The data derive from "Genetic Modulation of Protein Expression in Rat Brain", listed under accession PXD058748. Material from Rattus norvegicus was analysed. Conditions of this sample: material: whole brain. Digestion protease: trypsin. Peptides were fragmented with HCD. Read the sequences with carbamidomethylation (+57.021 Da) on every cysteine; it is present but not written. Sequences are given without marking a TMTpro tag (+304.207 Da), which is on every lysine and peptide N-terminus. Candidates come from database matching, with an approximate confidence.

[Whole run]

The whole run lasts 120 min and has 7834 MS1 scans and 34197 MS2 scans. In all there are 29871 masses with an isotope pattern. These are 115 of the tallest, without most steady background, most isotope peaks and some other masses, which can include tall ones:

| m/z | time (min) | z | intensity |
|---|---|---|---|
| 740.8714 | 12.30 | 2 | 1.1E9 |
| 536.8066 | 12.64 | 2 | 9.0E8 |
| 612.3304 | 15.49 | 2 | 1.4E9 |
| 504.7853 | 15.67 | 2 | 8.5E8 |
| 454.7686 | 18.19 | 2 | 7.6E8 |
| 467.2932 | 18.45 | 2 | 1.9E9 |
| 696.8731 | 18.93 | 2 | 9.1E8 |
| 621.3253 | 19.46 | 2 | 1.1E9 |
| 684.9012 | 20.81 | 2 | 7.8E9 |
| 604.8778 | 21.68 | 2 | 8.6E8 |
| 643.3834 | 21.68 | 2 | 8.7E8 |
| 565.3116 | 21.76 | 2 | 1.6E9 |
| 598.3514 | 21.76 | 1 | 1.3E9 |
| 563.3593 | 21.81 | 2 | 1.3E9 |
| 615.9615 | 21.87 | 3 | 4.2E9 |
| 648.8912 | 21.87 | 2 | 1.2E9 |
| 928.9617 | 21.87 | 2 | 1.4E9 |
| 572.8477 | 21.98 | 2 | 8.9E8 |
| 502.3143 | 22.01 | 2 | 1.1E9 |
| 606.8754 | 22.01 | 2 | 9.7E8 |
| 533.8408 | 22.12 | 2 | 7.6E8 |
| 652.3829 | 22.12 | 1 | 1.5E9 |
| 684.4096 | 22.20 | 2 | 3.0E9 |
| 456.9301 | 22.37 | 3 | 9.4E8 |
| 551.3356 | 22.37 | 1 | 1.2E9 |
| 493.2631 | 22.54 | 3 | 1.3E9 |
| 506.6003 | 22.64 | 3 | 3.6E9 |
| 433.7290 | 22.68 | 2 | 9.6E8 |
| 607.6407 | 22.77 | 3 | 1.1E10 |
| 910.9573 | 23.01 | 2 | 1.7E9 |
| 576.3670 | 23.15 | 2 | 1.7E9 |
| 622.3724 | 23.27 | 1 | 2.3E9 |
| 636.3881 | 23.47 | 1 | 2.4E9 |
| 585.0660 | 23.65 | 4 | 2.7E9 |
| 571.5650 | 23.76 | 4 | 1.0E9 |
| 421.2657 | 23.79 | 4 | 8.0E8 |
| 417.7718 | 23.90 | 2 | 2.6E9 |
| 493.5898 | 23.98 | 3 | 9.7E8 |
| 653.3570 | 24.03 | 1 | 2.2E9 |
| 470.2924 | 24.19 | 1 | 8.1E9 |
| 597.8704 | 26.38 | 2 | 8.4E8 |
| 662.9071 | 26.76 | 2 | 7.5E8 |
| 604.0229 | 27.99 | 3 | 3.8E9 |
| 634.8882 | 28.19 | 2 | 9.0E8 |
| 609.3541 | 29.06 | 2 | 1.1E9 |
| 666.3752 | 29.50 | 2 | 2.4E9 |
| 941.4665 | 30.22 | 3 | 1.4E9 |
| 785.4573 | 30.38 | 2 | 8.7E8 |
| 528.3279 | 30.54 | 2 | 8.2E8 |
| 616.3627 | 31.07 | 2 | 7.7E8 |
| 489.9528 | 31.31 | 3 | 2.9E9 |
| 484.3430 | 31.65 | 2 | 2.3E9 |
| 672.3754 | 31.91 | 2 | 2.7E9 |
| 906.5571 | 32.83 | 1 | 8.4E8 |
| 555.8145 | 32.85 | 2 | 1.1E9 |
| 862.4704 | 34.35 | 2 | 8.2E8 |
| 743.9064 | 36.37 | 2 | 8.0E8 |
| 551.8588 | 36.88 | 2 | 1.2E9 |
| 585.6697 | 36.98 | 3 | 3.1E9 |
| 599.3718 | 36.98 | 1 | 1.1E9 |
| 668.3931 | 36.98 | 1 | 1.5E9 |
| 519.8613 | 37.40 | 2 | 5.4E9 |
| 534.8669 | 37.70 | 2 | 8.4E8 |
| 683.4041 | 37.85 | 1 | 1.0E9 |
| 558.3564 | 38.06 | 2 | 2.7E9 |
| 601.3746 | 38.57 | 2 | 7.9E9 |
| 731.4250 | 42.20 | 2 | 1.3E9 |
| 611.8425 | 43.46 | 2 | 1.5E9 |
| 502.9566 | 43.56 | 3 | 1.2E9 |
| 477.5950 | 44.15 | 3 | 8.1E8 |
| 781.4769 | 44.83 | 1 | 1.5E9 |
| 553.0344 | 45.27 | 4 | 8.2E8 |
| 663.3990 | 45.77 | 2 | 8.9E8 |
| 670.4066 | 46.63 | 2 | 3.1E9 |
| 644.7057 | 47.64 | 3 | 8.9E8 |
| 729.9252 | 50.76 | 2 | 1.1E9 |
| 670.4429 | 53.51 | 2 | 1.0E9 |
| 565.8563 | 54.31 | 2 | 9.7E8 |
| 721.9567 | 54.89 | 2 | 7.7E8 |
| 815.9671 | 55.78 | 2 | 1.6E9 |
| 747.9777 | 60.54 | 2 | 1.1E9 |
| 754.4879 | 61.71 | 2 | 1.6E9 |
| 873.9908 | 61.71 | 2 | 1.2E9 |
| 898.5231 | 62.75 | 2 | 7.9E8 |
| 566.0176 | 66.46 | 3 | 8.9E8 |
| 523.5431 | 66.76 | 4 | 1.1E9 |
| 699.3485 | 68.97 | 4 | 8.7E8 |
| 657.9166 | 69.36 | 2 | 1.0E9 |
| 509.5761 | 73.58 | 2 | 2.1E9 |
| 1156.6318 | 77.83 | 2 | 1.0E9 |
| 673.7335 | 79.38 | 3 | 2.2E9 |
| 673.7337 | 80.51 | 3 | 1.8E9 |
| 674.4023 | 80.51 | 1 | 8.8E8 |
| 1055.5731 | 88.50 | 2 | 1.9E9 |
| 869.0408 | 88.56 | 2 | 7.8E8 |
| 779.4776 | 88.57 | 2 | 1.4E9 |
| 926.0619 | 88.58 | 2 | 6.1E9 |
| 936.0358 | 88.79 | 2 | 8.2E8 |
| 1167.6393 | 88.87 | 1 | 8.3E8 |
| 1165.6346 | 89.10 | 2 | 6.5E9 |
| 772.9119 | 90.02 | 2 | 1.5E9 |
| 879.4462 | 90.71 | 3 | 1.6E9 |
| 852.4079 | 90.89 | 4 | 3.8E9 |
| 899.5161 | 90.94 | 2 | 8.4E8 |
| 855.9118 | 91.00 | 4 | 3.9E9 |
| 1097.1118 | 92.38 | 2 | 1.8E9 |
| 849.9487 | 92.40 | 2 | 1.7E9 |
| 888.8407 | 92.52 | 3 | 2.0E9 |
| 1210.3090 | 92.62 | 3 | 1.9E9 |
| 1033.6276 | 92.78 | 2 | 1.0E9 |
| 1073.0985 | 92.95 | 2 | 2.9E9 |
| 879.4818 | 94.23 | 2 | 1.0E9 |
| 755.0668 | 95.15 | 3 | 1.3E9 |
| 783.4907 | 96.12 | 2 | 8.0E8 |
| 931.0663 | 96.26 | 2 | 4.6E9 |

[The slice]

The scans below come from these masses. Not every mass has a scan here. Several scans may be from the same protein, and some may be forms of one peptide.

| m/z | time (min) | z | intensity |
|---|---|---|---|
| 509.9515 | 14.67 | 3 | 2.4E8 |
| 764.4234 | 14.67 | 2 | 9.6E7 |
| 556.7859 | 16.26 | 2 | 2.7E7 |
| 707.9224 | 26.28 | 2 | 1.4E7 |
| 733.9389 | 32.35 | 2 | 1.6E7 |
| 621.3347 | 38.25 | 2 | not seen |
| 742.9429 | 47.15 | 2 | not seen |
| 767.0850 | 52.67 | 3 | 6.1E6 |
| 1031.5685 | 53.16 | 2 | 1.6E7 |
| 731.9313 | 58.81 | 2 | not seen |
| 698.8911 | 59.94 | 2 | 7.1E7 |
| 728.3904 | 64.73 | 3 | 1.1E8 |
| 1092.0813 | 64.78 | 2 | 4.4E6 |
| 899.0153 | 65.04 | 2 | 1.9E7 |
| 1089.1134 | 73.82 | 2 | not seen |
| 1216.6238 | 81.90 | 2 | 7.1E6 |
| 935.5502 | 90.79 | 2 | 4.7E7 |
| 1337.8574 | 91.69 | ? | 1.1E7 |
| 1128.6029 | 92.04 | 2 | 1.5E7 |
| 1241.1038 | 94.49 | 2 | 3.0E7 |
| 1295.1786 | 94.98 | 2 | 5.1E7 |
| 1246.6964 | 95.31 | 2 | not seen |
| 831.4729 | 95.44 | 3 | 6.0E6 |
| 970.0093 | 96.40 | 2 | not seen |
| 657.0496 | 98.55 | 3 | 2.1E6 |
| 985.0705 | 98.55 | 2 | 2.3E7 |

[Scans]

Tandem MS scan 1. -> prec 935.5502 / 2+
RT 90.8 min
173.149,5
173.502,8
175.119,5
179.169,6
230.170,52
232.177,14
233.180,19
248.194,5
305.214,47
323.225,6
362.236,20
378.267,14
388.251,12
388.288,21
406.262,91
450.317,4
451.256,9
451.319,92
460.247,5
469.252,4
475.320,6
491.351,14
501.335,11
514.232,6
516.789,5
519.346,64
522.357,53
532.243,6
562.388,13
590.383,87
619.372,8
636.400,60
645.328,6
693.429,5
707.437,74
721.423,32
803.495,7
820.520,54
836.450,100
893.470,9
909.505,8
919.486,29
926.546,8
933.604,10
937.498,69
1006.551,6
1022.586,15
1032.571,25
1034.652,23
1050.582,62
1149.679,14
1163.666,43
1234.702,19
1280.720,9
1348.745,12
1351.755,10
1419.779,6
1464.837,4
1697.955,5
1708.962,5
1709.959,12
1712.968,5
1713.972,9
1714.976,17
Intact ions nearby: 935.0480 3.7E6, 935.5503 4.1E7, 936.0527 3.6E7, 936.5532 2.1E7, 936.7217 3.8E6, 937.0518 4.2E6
Ions assigned:
cleaved tag: 305.21
a1+: 378.27
b1+: 406.26
y1+: 451.32
a2+: 491.35
b2-H2O+: 501.34
b2+: 519.35
y2+: 522.36
a3+: 562.39
b3+: 590.38
y3-NH3+: 619.37
y3+: 636.40
a4+: 693.43
y4+: 707.44
b4+: 721.42
y5-NH3+: 803.50
y5+: 820.52
b5+: 836.45
a6+: 909.51
b6-H2O+: 919.49
p-H2O++: 926.55
y6+: 933.60
b6+: 937.50
a7+: 1022.59
b7-H2O+: 1032.57
y7+: 1034.65
b7+: 1050.58
y8+: 1149.68
b8+: 1163.67
b9+: 1234.70
y9+: 1280.72
b10+: 1348.75
y10+: 1351.76
b11+: 1419.78
y11+: 1464.84
Putative IDs:
#1 TLAMDTILANAK (prob. 0.99)
Protein: Glucosamine-6-phosphate isomerase (Gnpda2, F7FL82)

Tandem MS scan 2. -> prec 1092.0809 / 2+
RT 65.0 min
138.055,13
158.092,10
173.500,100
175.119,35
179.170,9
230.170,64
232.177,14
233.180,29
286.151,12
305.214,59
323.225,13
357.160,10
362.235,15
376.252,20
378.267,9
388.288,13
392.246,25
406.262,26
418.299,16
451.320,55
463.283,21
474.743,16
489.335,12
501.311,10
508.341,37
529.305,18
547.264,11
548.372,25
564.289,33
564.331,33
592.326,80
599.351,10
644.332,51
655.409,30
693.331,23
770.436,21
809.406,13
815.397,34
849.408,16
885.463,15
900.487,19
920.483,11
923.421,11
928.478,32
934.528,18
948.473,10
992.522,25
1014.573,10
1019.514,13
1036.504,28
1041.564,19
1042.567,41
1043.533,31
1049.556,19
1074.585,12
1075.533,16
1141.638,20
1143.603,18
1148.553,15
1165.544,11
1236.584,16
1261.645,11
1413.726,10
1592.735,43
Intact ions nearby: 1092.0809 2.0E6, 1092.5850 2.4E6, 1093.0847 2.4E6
Ions assigned:
cleaved tag: 305.21
b1+: 392.25
y1+: 451.32
a2+: 501.31
y2+: 508.34
b2+: 529.31
b3+: 644.33
y3+: 655.41
y4+: 770.44
b5+: 815.40
y5+: 885.46
a6+: 900.49
b6+: 928.48
b7+: 1041.56
y7+: 1043.53
b11+: 1413.73
Putative IDs:
#1 SHDGNLLVSADDFGK (prob. 0.99)
Protein: EMAP like 2 (Eml2, A0A8L2QPN8)
Likely also present: TGEPCVAELTEENFQR/2 at m/z 1092.53, with y1+ 175.12, b2+ 463.28, y4+ 564.29, b3+ 592.33, y5+ 693.33, b5+ 849.41, y7+ 923.42, b6+ 948.47, b7+ 1019.51, y8+ 1036.50, b8+ 1148.55, y9+ 1165.54, y10+ 1236.58, b9+ 1261.65, y13+ 1592.74

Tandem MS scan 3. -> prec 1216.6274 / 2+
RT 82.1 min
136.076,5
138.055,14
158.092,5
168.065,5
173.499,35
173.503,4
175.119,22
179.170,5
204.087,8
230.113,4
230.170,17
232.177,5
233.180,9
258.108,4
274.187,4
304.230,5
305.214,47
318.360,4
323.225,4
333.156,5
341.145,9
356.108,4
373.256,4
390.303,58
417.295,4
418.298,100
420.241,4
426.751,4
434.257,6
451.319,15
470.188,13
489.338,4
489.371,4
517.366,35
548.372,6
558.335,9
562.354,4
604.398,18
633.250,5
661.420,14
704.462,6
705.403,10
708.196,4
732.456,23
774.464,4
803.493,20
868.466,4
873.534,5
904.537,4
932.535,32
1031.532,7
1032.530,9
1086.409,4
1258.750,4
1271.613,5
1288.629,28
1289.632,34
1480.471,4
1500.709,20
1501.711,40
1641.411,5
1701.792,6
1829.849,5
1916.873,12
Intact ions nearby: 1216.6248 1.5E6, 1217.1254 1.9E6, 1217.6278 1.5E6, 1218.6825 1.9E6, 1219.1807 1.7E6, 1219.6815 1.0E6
Ions assigned:
Imm-Y: 136.08
y1-NH3+: 158.09
y1+: 175.12
QE-CO internal: 230.11
QE internal: 258.11
y2+: 274.19
cleaved tag: 305.21
FGQ internal: 333.16
PDQ internal: 341.15
y3+: 373.26
a1+: 390.30
b1+: 418.30
EPDQ internal: 470.19
a2+: 489.37
b2+: 517.37
y5+: 558.34
b3+: 604.40
PDQEY internal: 633.25
b4+: 661.42
a5+: 704.46
y6+: 705.40
b5+: 732.46
b6+: 803.49
y7+: 868.47
a7+: 904.54
b7+: 932.54
y8+: 1031.53
y8+ 13C: 1032.53
y10-NH3+: 1271.61
y10+: 1288.63
y10+ 13C: 1289.63
y12+: 1500.71
Putative IDs:
#1 IVSGAAEPDQEYYFGQVVR (prob. 0.99)
Protein: Complement factor H (Cfh, Q91YB6)

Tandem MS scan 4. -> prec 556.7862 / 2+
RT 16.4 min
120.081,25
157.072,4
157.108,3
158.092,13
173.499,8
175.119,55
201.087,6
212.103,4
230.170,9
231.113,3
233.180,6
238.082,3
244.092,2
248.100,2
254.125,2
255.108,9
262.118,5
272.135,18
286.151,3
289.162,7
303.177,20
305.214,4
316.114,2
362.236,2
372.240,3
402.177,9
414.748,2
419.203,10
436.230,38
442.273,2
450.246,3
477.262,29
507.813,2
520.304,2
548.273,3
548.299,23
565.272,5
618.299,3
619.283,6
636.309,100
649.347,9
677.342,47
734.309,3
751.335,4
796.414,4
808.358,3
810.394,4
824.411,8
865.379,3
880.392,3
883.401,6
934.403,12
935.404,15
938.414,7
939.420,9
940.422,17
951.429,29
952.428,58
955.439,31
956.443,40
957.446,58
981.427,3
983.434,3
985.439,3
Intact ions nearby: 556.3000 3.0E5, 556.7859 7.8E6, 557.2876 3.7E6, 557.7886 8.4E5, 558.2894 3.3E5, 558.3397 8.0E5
Ions assigned:
Imm-F: 120.08
y1-H2O+: 157.11
y1-NH3+: 158.09
y1+: 175.12
AE internal: 201.09
FN internal: 262.12
y2-NH3+: 272.14
y2+: 289.16
cleaved tag: 305.21
DAE internal: 316.11
b1+: 362.24
y3-NH3+: 419.20
y3+: 436.23
b2+: 477.26
a3+: 520.30
p-NH3++: 548.27
b3+: 548.30
y4+: 565.27
y5-H2O+: 618.30
y5-NH3+: 619.28
y5+: 636.31
a4+: 649.35
b4+: 677.34
y6-NH3+: 734.31
y6+: 751.34
a5+: 796.41
b5+: 824.41
Putative IDs:
#1 GDAEFNR (prob. 0.99)
Protein: Alpha-actinin-4 (Actn4, Q9QXQ0)

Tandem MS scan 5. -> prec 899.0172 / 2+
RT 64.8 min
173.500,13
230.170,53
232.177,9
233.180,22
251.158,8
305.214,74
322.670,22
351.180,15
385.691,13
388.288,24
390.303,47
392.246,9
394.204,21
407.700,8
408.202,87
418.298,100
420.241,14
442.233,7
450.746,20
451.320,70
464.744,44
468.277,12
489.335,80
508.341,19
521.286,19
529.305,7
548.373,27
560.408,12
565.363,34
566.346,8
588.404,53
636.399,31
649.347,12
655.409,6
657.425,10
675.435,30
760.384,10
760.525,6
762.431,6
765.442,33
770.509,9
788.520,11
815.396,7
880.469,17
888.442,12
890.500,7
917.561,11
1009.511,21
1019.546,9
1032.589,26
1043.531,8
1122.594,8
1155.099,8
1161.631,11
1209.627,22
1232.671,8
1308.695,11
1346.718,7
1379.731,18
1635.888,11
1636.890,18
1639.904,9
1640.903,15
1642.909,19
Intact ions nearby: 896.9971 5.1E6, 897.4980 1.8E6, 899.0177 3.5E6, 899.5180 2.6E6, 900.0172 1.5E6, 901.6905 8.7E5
Ions assigned:
cleaved tag: 305.21
a1+: 390.30
b1+: 418.30
y1+: 451.32
b2+: 489.34
a3+: 560.41
y2+: 565.36
b3+: 588.40
y3+: 636.40
b4-H2O+: 657.43
b4+: 675.44
a5+: 760.53
y4+: 765.44
b5-H2O+: 770.51
b5+: 788.52
y5+: 880.47
p-NH3++: 890.50
b6+: 917.56
y6+: 1009.51
b7+: 1032.59
y7+: 1122.59
b8+: 1161.63
y8+: 1209.63
b9+: 1232.67
y9+: 1308.70
b10+: 1346.72
y10+: 1379.73
Putative IDs:
#1 IAVSIEDEANK (prob. 0.99)
Protein: Family with sequence similarity 120 member A (Fam120a, D4AB03)

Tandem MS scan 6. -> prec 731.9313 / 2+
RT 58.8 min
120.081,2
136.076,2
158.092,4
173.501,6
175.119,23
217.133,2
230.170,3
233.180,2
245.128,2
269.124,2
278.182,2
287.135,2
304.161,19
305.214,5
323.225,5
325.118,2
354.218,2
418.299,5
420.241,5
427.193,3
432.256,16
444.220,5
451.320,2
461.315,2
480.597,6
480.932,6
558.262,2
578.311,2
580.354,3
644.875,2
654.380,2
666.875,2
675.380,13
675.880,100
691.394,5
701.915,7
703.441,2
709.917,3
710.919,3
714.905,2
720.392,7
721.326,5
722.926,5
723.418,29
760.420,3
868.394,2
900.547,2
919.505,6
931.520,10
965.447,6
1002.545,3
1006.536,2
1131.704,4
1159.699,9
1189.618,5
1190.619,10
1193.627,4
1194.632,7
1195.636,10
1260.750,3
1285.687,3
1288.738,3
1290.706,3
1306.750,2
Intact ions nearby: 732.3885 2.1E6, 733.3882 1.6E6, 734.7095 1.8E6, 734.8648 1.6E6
Ions assigned:
y1-NH3+: 158.09
y1+: 175.12
y2-NH3+: 287.14
y2+: 304.16
cleaved tag: 305.21
b1+: 461.32
b7++: 580.35
b8++: 644.88
b3+: 703.44
p-H2O++: 722.93
p-NH3++: 723.42
y6+: 760.42
b5-NH3+: 900.55
y8+: 1002.55
a7+: 1131.70
b7+: 1159.70
a8+: 1260.75
b8+: 1288.74
Putative IDs:
#1 RLETLLEER (prob. 0.95)
Protein: Glutamate receptor ionotropic, NMDA 1 (Grin1, P35439)

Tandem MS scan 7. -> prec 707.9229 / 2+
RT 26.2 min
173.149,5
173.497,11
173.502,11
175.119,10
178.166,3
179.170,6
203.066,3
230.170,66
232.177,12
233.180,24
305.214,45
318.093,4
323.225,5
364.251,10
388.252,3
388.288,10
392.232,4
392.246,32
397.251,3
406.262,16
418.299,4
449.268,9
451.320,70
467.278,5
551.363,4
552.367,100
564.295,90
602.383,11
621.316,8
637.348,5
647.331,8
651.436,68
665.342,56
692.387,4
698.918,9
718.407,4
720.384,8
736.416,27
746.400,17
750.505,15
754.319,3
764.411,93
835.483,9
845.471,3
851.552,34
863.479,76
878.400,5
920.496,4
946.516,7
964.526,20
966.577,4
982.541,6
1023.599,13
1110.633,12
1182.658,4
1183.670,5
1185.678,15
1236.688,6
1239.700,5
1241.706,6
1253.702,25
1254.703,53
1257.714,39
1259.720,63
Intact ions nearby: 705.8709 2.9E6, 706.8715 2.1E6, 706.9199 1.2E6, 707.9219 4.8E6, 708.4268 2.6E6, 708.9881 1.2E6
Ions assigned:
cleaved tag: 305.21
a1+: 364.25
b1+: 392.25
b2+: 449.27
y1+: 451.32
y2+: 552.37
b3+: 564.30
a4+: 637.35
b4-H2O+: 647.33
y3+: 651.44
b4+: 665.34
p-H2O++: 698.92
a5+: 736.42
b5-H2O+: 746.40
y4+: 750.51
b5+: 764.41
a6+: 835.48
b6-H2O+: 845.47
y5+: 851.55
b6+: 863.48
b7-H2O+: 946.52
b7+: 964.53
y6+: 966.58
y7+: 1023.60
Putative IDs:
#1 SGDTVVTK (prob. 0.99)
Protein: WD repeat domain 11 (Wdr11, A0A8I6ACB1)

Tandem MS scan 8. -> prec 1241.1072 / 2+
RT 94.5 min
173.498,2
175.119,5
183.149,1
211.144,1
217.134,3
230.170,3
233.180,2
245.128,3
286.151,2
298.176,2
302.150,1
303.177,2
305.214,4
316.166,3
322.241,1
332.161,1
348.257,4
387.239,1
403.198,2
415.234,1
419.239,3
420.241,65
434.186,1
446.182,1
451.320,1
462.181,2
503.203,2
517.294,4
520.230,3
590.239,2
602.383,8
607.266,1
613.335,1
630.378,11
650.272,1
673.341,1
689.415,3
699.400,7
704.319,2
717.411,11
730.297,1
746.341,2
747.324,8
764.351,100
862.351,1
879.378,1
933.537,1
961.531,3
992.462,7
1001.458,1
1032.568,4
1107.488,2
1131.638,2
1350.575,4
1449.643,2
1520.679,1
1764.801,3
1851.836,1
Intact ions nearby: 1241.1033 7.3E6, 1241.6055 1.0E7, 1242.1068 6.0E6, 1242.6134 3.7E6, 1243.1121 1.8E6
Ions assigned:
y1+: 175.12
PL-CO internal: 183.15
PL internal: 211.14
PF-CO internal: 217.13
PF internal: 245.13
y2-NH3+: 286.15
PLS internal: 298.18
PFG internal: 302.15
y2+: 303.18
cleaved tag: 305.21
PFA internal: 316.17
SPF internal: 332.16
SPFA internal: 403.20
PFAV internal: 415.23
b1+: 420.24
y3-NH3+: 446.18
PFGC internal: 462.18
y4-NH3+: 503.20
b2+: 517.29
y4+: 520.23
PFGCQ internal: 590.24
a3+: 602.38
PLSPFA internal: 613.34
b3+: 630.38
y5-NH3+: 650.27
a4+: 689.42
b4-H2O+: 699.40
b4+: 717.41
y6-NH3+: 747.32
y6+: 764.35
y7-NH3+: 862.35
y7+: 879.38
a6+: 933.54
b6+: 961.53
y8+: 992.46
b7+: 1032.57
y9+: 1107.49
b8+: 1131.64
y12+: 1350.58
y13+: 1449.64
y14+: 1520.68
y16+: 1764.80
y17+: 1851.84
Putative IDs:
#1 DPLSPFAVGGEDLDPFGCQR (prob. 0.99)
Protein: Proteasome inhibitor PI31 subunit (Psmf1, Q5XIU5)

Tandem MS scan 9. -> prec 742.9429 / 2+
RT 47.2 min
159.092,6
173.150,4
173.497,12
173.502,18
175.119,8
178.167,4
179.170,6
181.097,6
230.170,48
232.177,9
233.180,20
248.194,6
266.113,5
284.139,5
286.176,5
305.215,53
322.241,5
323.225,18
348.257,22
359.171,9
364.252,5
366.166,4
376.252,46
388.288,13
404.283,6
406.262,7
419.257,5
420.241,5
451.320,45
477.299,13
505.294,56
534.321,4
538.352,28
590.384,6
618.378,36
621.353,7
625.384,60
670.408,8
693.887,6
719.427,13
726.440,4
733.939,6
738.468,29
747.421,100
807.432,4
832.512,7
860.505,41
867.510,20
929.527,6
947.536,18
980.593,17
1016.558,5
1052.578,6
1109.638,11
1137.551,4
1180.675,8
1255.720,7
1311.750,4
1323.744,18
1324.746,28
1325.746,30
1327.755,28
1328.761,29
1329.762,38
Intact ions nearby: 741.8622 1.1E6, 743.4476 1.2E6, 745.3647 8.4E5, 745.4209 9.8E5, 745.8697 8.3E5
Ions assigned:
cleaved tag: 305.22
a1+: 348.26
b1+: 376.25
y1+: 451.32
a2+: 477.30
b2+: 505.29
y2+: 538.35
a3+: 590.38
b3+: 618.38
y3+: 625.38
a4+: 719.43
p-H2O++: 733.94
y4+: 738.47
b4+: 747.42
a5+: 832.51
b5+: 860.51
y5+: 867.51
b6-H2O+: 929.53
b6+: 947.54
y6+: 980.59
b7-H2O+: 1016.56
y7+: 1109.64
Putative IDs:
#1 AELEISSK (prob. 0.99)
Protein: Enhancer trap locus 4 (Etl4, A0A8I6GEH8)

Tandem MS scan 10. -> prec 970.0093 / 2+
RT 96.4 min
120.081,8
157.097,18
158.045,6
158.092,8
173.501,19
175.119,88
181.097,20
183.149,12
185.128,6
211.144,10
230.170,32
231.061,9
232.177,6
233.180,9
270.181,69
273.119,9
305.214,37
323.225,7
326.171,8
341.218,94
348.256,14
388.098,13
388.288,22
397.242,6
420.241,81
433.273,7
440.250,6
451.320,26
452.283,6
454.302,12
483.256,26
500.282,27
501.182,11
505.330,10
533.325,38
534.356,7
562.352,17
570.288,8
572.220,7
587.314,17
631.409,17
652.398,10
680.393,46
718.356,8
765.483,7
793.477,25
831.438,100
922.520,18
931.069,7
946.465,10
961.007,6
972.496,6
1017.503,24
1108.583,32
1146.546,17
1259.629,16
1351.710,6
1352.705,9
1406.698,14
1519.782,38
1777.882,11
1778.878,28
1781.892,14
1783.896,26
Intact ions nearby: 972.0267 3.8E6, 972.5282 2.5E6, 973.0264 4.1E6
Ions assigned:
Imm-F: 120.08
y1-NH3+: 158.09
y1+: 175.12
PL-CO internal: 183.15
PL internal: 211.14
y2-NH3+: 273.12
cleaved tag: 305.21
PLD internal: 326.17
b1+: 420.24
y4-NH3+: 483.26
y4+: 500.28
a2+: 505.33
b2+: 533.33
y5-NH3+: 570.29
y5+: 587.31
a3+: 652.40
b3+: 680.39
y6+: 718.36
a4+: 765.48
b4+: 793.48
y7+: 831.44
b5+: 922.52
y8+: 946.47
p-H2O++: 961.01
y9+: 1017.50
b7+: 1108.58
y10+: 1146.55
y11+: 1259.63
b9+: 1352.71
y12+: 1406.70
y13+: 1519.78
Putative IDs:
#1 DLFIEADLMSPLDR (prob. 0.99)
Protein: Vacuolar protein sorting-associated protein 33B (Vps33b, Q63616)

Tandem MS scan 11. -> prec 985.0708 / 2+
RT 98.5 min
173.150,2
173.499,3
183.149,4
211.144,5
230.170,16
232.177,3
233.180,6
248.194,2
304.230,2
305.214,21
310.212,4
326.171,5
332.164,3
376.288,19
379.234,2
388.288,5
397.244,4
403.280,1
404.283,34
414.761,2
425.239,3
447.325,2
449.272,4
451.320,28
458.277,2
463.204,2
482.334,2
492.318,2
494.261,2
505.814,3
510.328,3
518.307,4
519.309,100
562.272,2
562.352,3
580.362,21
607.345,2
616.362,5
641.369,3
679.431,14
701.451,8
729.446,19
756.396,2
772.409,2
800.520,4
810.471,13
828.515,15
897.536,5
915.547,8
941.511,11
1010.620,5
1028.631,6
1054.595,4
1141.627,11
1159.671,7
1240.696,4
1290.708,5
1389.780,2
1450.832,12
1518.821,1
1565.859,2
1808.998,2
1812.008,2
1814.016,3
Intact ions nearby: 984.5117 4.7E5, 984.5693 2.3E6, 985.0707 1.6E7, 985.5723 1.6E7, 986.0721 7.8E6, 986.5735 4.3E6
Ions assigned:
PL-CO internal: 183.15
PL internal: 211.14
cleaved tag: 305.21
PLV internal: 310.21
DPL internal: 326.17
SLM internal: 332.16
a1+: 376.29
PLVS internal: 397.24
b1+: 404.28
DPLV internal: 425.24
y1+: 451.32
SLMM internal: 463.20
PLVSL internal: 510.33
b2+: 519.31
y2-H2O+: 562.35
y2+: 580.36
b3+: 616.36
PLVSLM internal: 641.37
y3+: 679.43
a4+: 701.45
b4+: 729.45
a5+: 800.52
y4+: 810.47
b5+: 828.52
b6-H2O+: 897.54
b6+: 915.55
y5+: 941.51
b7-H2O+: 1010.62
b7+: 1028.63
y6+: 1054.60
y7+: 1141.63
b8+: 1159.67
y8+: 1240.70
b9+: 1290.71
b10+: 1389.78
y10+: 1450.83
b11+: 1518.82
y11+: 1565.86
Putative IDs:
#1 VDPLVSLMMVEK (prob. 0.99)
Protein: 26S proteasome regulatory subunit 8 (Psmc5, P62198)

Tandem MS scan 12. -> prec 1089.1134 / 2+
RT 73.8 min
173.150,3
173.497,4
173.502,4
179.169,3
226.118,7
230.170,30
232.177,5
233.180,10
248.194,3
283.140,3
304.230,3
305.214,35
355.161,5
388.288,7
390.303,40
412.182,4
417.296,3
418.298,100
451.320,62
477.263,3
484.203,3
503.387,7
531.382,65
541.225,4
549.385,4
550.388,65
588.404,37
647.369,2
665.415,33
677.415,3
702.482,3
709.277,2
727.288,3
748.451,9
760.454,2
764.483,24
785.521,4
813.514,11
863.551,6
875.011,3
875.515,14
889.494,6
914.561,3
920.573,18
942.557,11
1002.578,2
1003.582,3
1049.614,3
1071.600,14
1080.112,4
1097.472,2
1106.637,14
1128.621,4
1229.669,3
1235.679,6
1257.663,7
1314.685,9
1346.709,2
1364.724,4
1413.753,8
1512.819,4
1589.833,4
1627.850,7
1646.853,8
Ions assigned:
PQ internal: 226.12
GPQ internal: 283.14
cleaved tag: 305.21
PQE internal: 355.16
a1+: 390.30
GPQE internal: 412.18
b1+: 418.30
y1+: 451.32
PQEE internal: 484.20
a2+: 503.39
b2+: 531.38
PQEEG internal: 541.23
y2+: 550.39
b3+: 588.40
y3+: 665.42
y4+: 764.48
a5+: 785.52
b5+: 813.51
y5+: 863.55
a6+: 914.56
y6+: 920.57
b6+: 942.56
y7+: 1049.61
b7+: 1071.60
p-H2O++: 1080.11
y8+: 1106.64
b8+: 1128.62
a9+: 1229.67
y9+: 1235.68
b9+: 1257.66
b10+: 1314.69
y10-H2O+: 1346.71
y10+: 1364.72
b11+: 1413.75
b12+: 1512.82
y12+: 1589.83
b13+: 1627.85
y13+: 1646.85
Putative IDs:
#1 LLGPQEEGEGVVDVK (prob. 0.99)
Protein: Peroxisomal membrane protein PEX14 (Pex14, Q642G4)

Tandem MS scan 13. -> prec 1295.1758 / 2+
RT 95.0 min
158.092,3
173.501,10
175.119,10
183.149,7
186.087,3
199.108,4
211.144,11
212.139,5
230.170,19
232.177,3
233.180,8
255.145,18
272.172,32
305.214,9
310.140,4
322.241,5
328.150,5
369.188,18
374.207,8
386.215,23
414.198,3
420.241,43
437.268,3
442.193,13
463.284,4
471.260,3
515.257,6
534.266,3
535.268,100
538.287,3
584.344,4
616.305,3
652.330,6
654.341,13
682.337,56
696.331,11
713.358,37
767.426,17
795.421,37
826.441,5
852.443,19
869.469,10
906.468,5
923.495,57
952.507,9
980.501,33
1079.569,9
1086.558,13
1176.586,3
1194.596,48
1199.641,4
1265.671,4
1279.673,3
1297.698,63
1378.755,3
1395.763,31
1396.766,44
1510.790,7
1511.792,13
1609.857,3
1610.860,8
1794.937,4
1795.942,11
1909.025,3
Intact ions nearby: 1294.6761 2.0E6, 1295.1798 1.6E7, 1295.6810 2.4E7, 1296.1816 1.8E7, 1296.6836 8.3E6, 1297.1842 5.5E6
Ions assigned:
y1-NH3+: 158.09
y1+: 175.12
PL-CO internal: 183.15
GQ internal: 186.09
PT internal: 199.11
PL internal: 211.14
y2-NH3+: 255.15
y2+: 272.17
cleaved tag: 305.21
PTE-H2O internal: 310.14
PTE internal: 328.15
y3-NH3+: 369.19
PLY internal: 374.21
y3+: 386.22
b1+: 420.24
PTEN internal: 442.19
PLYP internal: 471.26
y4+: 515.26
b2+: 535.27
PLPTE internal: 538.29
PLYPL internal: 584.34
y5+: 616.31
PLPTEN internal: 652.33
a3+: 654.34
b3+: 682.34
y6-NH3+: 696.33
y6+: 713.36
a4+: 767.43
b4+: 795.42
y7+: 826.44
b5+: 852.44
y15++: 869.47
y8-NH3+: 906.47
y8+: 923.50
a6+: 952.51
b6+: 980.50
b7+: 1079.57
y9+: 1086.56
b8-H2O+: 1176.59
b8+: 1194.60
y10+: 1199.64
y11-NH3+: 1279.67
y12+: 1395.76
y12+ 13C: 1396.77
y13+: 1510.79
y13+ 13C: 1511.79
y14+: 1609.86
y16+: 1794.94
Putative IDs:
#1 DDFLGQVDVPLYPLPTENPR (prob. 0.99)
Protein: E3 ubiquitin-protein ligase NEDD4 (Nedd4, Q62940)

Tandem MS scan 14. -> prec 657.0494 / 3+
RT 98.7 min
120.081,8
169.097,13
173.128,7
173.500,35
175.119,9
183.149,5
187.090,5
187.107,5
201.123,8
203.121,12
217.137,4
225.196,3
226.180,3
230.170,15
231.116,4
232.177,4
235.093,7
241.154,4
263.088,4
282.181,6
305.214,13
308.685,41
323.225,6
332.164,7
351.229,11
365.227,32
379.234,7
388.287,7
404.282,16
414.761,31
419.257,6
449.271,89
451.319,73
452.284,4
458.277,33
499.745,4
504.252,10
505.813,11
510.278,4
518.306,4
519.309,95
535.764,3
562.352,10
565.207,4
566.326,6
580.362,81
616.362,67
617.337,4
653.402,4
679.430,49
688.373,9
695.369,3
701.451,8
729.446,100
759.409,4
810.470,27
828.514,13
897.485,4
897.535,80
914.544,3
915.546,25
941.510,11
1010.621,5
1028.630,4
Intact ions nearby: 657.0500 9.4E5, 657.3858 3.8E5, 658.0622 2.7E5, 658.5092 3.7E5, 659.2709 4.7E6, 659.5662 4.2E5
Same neutral mass as scan 11, in a different charge state and at about the same time. Recurring here: scan 11's b5+, b6+, b7+, y1+, y2+, y3+, y4+ and y5+.
Ions assigned:
VS-H2O internal: 169.10
SL-CO internal: 173.13
VS internal: 187.11
SL internal: 201.12
MV-CO internal: 203.12
MV internal: 231.12
MM-CO internal: 235.09
MM internal: 263.09
cleaved tag: 305.21
SLM internal: 332.16
b1+: 404.28
y1+: 451.32
b2+: 519.31
y2-H2O+: 562.35
y2+: 580.36
b3+: 616.36
y3+: 679.43
a4+: 701.45
b4+: 729.45
y4+: 810.47
b5+: 828.51
b6-H2O+: 897.54
b6+: 915.55
y5+: 941.51
b7-H2O+: 1010.62
b7+: 1028.63
Putative IDs:
#1 VDPLVSLMMVEK (prob. 0.99)
Protein: 26S proteasome regulatory subunit 8 (Psmc5, P62198)

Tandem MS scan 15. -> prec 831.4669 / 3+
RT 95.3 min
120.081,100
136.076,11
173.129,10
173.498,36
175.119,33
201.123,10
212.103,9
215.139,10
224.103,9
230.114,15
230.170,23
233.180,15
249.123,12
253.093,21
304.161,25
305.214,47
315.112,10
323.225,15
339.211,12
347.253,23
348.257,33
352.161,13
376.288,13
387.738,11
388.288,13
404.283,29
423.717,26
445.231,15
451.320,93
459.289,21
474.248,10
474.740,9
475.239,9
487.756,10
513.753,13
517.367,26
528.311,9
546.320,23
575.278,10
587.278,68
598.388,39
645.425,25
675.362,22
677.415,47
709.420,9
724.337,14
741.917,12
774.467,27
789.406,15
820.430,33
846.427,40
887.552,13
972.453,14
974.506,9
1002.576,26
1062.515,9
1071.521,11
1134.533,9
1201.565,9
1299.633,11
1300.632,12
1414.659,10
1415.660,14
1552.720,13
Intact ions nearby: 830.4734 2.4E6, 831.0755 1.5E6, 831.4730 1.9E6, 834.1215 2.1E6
Ions assigned:
cleaved tag: 305.21
y3++: 339.21
y1+: 451.32
y3+: 677.42
b5+: 820.43
b7+: 974.51
b8+: 1134.53
Putative IDs:
#1 GLACNPGCIITQILPEK (prob. 0.90)
Protein: Alpha-galactosidase (Gla, A0ABK0LNX9)

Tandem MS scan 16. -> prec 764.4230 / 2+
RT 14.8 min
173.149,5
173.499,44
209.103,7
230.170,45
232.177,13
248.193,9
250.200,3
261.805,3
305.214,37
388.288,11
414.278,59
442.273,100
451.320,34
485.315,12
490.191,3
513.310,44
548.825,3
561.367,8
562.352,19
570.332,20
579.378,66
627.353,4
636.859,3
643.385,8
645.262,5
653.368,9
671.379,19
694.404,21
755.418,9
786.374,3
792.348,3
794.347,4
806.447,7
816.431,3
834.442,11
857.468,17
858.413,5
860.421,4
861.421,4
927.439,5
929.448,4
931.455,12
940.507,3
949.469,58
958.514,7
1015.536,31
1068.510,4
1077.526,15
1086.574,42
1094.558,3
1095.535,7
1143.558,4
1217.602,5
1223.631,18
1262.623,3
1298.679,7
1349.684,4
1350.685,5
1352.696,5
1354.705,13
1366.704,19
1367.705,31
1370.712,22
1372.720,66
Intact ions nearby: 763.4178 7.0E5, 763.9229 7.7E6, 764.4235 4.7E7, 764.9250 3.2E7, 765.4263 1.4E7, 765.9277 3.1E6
Ions assigned:
cleaved tag: 305.21
a1+: 414.28
b1+: 442.27
y1+: 451.32
a2+: 485.32
b2+: 513.31
y2-H2O+: 561.37
y2-NH3+: 562.35
b3+: 570.33
y2+: 579.38
a4+: 643.39
b4-H2O+: 653.37
b4+: 671.38
y3+: 694.40
p-H2O++: 755.42
a5+: 806.45
b5-H2O+: 816.43
b5+: 834.44
y4+: 857.47
b6-H2O+: 931.46
y5-H2O+: 940.51
b6+: 949.47
y5+: 958.51
y6+: 1015.54
b7+: 1077.53
y7+: 1086.57
Putative IDs:
#1 HAGTYDQK (prob. 0.99)
Protein: Tubulin polymerization-promoting protein (Tppp, D3ZQL7)

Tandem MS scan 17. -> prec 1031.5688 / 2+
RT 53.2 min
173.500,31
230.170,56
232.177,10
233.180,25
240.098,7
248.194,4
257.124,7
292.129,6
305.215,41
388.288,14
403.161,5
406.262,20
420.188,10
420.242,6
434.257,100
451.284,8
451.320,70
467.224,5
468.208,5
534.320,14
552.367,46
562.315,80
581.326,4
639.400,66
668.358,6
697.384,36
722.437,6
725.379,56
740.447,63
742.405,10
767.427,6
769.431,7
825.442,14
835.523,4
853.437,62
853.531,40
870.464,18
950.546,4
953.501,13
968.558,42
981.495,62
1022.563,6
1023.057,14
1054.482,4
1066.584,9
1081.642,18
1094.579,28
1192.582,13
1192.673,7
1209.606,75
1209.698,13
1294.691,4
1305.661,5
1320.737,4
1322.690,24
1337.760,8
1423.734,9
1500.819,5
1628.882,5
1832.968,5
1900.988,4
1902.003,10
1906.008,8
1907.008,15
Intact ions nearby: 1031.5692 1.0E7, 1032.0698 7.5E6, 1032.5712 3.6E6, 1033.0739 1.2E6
Ions assigned:
QQ internal: 257.12
QY internal: 292.13
cleaved tag: 305.22
a1+: 406.26
QYQ internal: 420.19
b1+: 434.26
y1+: 451.32
a2+: 534.32
y2+: 552.37
b2+: 562.32
y3+: 639.40
a3+: 697.38
y4-H2O+: 722.44
b3+: 725.38
y4+: 740.45
y10-NH3++: 742.41
a4+: 825.44
y5-H2O+: 835.52
b4+: 853.44
y5+: 853.53
y6-H2O+: 950.55
a5+: 953.50
y6+: 968.56
b5+: 981.50
p-H2O++: 1022.56
p-NH3++: 1023.06
a6+: 1066.58
y7+: 1081.64
b6+: 1094.58
b7-NH3+: 1192.58
y8-NH3+: 1192.67
b7+: 1209.61
y8+: 1209.70
a8+: 1294.69
b8-NH3+: 1305.66
y9-NH3+: 1320.74
b8+: 1322.69
y9+: 1337.76
b9+: 1423.73
y10+: 1500.82
y11+: 1628.88
Putative IDs:
#1 EQYQQLDITSTK (prob. 0.99)
Protein: Coiled coil domain containing 88A (Ccdc88a, A0ABK0LW68)

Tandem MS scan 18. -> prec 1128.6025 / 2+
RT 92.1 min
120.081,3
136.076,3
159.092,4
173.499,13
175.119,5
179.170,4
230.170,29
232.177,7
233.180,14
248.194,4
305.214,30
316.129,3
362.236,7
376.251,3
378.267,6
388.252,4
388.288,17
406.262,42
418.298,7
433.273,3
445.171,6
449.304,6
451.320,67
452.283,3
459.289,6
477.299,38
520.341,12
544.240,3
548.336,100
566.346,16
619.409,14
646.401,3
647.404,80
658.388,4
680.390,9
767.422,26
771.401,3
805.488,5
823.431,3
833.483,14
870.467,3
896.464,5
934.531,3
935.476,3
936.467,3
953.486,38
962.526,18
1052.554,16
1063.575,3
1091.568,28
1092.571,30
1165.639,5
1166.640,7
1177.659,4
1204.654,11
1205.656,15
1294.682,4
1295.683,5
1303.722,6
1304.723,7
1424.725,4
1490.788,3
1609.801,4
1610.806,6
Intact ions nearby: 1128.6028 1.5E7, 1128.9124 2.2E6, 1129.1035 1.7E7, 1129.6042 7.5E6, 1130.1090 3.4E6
Ions assigned:
Imm-W: 159.09
cleaved tag: 305.21
WE internal: 316.13
a1+: 378.27
b1+: 406.26
WEE internal: 445.17
a2+: 449.30
y1+: 451.32
b2-H2O+: 459.29
b2+: 477.30
a3+: 520.34
VWEE internal: 544.24
b3+: 548.34
y2+: 566.35
a4+: 619.41
b4+: 647.40
y3+: 680.39
y4+: 767.42
a5+: 805.49
b5+: 833.48
y5+: 896.46
a6+: 934.53
y6-H2O+: 935.48
y6-NH3+: 936.47
y6+: 953.49
b6+: 962.53
y7+: 1052.55
a7+: 1063.58
b7+: 1091.57
b7+ 13C: 1092.57
y8+: 1165.64
y8+ 13C: 1166.64
b8+: 1204.65
b8+ 13C: 1205.66
y9+: 1294.68
y9+ 13C: 1295.68
b9+: 1303.72
b9+ 13C: 1304.72
y11+: 1609.80
y11+ 13C: 1610.81
Putative IDs:
#1 TAAVWEEIVGESNDK (prob. 0.99)
Protein: Nucleoporin SEH1 (rCG_46902, A6IXW2)

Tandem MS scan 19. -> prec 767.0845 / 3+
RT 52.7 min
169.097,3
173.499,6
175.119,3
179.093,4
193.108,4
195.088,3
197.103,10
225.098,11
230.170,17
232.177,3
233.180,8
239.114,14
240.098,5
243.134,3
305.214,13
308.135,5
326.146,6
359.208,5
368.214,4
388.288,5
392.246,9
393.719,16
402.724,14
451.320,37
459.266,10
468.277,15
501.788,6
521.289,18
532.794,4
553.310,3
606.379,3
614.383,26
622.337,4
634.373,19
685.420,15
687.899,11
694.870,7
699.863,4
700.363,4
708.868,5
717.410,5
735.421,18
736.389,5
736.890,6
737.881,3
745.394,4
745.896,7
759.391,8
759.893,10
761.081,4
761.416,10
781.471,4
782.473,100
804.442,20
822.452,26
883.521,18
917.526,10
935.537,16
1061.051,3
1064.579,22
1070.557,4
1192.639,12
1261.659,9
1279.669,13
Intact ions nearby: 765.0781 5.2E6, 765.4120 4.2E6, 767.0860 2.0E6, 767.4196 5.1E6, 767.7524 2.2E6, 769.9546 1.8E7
Ions assigned:
PA internal: 169.10
SH-CO internal: 197.10
SH internal: 225.10
HT internal: 239.11
EL internal: 243.13
cleaved tag: 305.21
SHT-H2O internal: 308.14
SHT internal: 326.15
b1+: 392.25
y1+: 451.32
y6-H2O++: 501.79
b2+: 521.29
a3+: 606.38
y2+: 614.38
b3+: 634.37
y3+: 685.42
b10-H2O++: 699.86
b10-H2O++ 13C: 700.36
b10++: 708.87
b4-H2O+: 717.41
b4+: 735.42
b11++: 759.39
b11++ 13C: 759.89
p-H2O+++: 761.08
p-NH3+++: 761.42
y4+: 782.47
b5-H2O+: 804.44
b5+: 822.45
y5+: 883.52
b6-H2O+: 917.53
b6+: 935.54
b7+: 1064.58
b8+: 1192.64
b9-H2O+: 1261.66
b9+: 1279.67
Putative IDs:
#1 SELTSIEQSHTPAYK (prob. 0.99)
Protein: BTB/POZ domain-containing protein 8 (Btbd8, D4A0X3)

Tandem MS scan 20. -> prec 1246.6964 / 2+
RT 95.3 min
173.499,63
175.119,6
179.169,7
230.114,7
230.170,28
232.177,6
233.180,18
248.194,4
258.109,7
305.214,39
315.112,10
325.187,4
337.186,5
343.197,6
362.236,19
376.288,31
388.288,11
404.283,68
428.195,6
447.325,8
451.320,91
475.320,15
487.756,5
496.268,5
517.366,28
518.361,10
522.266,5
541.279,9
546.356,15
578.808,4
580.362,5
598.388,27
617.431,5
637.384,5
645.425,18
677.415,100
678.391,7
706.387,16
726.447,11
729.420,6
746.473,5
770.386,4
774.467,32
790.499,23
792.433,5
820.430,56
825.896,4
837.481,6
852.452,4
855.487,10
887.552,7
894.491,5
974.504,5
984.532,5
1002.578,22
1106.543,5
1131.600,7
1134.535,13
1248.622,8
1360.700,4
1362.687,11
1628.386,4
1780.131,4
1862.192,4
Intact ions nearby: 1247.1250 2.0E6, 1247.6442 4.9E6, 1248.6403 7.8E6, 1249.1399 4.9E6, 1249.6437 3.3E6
Same neutral mass as scan 15, in a different charge state and at about the same time. Recurring here: that scan's b5+, b7+, b8+, y1+ and y3+.
Ions assigned:
cleaved tag: 305.21
PGC internal: 315.11
ITQ-H2O internal: 325.19
ITQ internal: 343.20
b1+: 362.24
PGCI internal: 428.20
a2+: 447.33
y1+: 451.32
b2+: 475.32
a3+: 518.36
PGCII internal: 541.28
b3+: 546.36
y2+: 580.36
y3+: 677.42
a4+: 678.39
b4+: 706.39
y4+: 790.50
a5+: 792.43
b5+: 820.43
b7+: 974.50
a8+: 1106.54
b8+: 1134.54
b10+: 1360.70
Putative IDs:
#1 GLACNPGCIITQILPEK (prob. 0.99)
Protein: Alpha-galactosidase (Gla, A0ABK0LNX9)

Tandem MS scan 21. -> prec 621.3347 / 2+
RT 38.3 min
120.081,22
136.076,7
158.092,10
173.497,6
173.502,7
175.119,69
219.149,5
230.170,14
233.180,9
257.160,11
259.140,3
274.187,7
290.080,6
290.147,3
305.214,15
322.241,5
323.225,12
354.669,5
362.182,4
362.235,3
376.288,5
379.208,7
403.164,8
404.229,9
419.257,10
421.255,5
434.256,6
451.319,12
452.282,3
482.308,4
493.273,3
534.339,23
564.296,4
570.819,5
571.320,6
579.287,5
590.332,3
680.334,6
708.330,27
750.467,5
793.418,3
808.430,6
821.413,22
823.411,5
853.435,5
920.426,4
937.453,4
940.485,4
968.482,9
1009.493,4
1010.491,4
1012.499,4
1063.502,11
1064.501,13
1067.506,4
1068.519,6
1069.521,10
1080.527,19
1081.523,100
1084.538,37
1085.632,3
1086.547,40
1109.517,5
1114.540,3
Ions assigned:
Imm-F: 120.08
y1-NH3+: 158.09
y1+: 175.12
y2-NH3+: 257.16
y2+: 274.19
cleaved tag: 305.21
CEL internal: 403.16
y3-NH3+: 404.23
b1+: 419.26
y3+: 421.26
y4+: 534.34
b2+: 579.29
a3+: 680.33
b3+: 708.33
a4+: 793.42
b4+: 821.41
y6+: 823.41
a5+: 940.49
b5+: 968.48
Putative IDs:
#1 NCELFVR (prob. 0.99)
Protein: Coagulation factor X (F10, Q63207)

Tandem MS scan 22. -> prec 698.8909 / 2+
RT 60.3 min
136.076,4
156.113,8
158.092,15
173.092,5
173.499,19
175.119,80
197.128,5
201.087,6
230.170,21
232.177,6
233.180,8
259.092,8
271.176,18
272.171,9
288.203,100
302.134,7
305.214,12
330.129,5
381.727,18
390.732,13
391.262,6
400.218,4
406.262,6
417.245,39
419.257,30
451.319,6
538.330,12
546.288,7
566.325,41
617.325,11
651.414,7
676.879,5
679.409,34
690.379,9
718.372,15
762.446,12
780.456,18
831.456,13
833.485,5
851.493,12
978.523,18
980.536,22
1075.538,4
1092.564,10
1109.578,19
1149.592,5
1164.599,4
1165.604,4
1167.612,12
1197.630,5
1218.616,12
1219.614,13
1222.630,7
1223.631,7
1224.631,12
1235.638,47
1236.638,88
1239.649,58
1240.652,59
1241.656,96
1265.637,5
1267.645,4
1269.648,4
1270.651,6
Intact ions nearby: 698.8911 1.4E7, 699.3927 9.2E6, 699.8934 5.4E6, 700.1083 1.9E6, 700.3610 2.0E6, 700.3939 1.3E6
Ions assigned:
y1-NH3+: 158.09
TA internal: 173.09
y1+: 175.12
AE internal: 201.09
EE internal: 259.09
y2-NH3+: 271.18
y2+: 288.20
TAE internal: 302.13
cleaved tag: 305.21
AEE internal: 330.13
a1+: 391.26
y3-NH3+: 400.22
y3+: 417.25
b1+: 419.26
a2+: 538.33
y4+: 546.29
b2+: 566.33
y5+: 617.33
a3+: 651.41
b3+: 679.41
p-NH3++: 690.38
y6+: 718.37
b4-H2O+: 762.45
b4+: 780.46
y7+: 831.46
b5-H2O+: 833.49
b5+: 851.49
y8+: 978.52
b6+: 980.54
b7+: 1109.58
Putative IDs:
#1 NFITAEELR (prob. 0.99)
Protein: Alpha-actinin-4 (Actn4, Q9QXQ0)

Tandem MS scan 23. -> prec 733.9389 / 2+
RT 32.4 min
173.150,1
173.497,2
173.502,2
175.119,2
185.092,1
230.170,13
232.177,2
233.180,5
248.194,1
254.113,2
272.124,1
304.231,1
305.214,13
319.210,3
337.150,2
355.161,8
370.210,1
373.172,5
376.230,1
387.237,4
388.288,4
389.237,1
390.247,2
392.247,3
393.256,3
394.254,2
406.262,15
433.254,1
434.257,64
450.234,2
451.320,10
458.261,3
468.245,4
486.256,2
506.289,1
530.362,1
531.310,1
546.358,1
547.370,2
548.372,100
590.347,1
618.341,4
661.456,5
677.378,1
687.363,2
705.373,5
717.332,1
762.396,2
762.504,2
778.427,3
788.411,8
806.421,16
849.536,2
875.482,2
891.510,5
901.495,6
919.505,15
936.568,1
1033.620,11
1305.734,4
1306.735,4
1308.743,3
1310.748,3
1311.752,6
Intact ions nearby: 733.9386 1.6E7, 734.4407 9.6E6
Ions assigned:
PS internal: 185.09
PSS-H2O internal: 254.11
PSS internal: 272.12
cleaved tag: 305.21
PSST internal: 373.17
a1+: 406.26
b1+: 434.26
y1+: 451.32
PSSTI internal: 486.26
y2-H2O+: 530.36
b2+: 531.31
y2+: 548.37
a3+: 590.35
b3+: 618.34
y3+: 661.46
a4+: 677.38
b4-H2O+: 687.36
b4+: 705.37
y4+: 762.50
a5+: 778.43
b5-H2O+: 788.41
b5+: 806.42
y5+: 849.54
a6+: 891.51
b6-H2O+: 901.50
b6+: 919.51
y6+: 936.57
y7+: 1033.62
Putative IDs:
#1 EPSSTIPK (prob. 0.99)
Protein: BTB/POZ domain-containing protein 8 (Btbd8, D4A0X3)

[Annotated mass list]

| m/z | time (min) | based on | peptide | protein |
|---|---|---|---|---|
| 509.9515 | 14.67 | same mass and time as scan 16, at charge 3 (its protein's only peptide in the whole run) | HAGTYDQK | Tppp (rests on one peptide) |
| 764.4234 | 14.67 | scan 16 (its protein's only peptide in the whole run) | HAGTYDQK | Tppp (rests on one peptide) |
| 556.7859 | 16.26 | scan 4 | GDAEFNR | Actn4 |
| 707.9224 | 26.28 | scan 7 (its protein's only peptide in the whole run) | SGDTVVTK | Wdr11 (rests on one peptide) |
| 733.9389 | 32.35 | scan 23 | EPSSTIPK | Btbd8 |
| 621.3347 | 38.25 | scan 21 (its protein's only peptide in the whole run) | NCELFVR | F10 (rests on one peptide) |
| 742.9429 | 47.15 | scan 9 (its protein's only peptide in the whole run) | AELEISSK | Etl4 (rests on one peptide) |
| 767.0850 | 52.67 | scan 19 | SELTSIEQSHTPAYK | Btbd8 |
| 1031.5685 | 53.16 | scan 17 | EQYQQLDITSTK | Ccdc88a |
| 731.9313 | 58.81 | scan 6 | RLETLLEER | Grin1 |
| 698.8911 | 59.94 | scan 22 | NFITAEELR | Actn4 |
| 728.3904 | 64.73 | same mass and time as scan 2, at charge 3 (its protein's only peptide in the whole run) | SHDGNLLVSADDFGK | Eml2 (rests on one peptide) |
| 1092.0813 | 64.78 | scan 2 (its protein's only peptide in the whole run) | SHDGNLLVSADDFGK | Eml2 (rests on one peptide) |
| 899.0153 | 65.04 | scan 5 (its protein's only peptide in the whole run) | IAVSIEDEANK | Fam120a (rests on one peptide) |
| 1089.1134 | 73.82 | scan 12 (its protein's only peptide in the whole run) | LLGPQEEGEGVVDVK | Pex14 (rests on one peptide) |
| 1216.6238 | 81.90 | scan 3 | IVSGAAEPDQEYYFGQVVR | Cfh |
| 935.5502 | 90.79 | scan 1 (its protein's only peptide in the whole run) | TLAMDTILANAK | Gnpda2 (rests on one peptide) |
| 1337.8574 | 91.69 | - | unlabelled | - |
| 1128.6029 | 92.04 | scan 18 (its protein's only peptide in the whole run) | TAAVWEEIVGESNDK | Nucleoporin SEH1 (A6IXW2) (rests on one peptide) |
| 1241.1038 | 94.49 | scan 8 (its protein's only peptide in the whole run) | DPLSPFAVGGEDLDPFGCQR | Psmf1 (rests on one peptide) |
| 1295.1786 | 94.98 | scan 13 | DDFLGQVDVPLYPLPTENPR | Nedd4 |
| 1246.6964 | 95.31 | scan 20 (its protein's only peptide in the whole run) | GLACNPGCIITQILPEK | Gla (rests on one peptide) |
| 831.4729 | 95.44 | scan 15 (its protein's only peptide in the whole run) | GLACNPGCIITQILPEK | Gla (rests on one peptide) |
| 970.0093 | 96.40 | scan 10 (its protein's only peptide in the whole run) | DLFIEADLMSPLDR | Vps33b (rests on one peptide) |
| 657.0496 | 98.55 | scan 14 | VDPLVSLMMVEK | Psmc5 |
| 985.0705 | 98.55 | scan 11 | VDPLVSLMMVEK | Psmc5 |

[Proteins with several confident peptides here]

- Scans 4 and 22: 2 peptides of Alpha-actinin-4 (Actn4, Q9QXQ0). These scans cover residues 807-813 and 860-868 of its 911 residues.
- Scans 19 and 23: 2 peptides of BTB/POZ domain-containing protein 8 (Btbd8, D4A0X3). These scans cover residues 1023-1037 and 1548-1555 of its 1749 residues.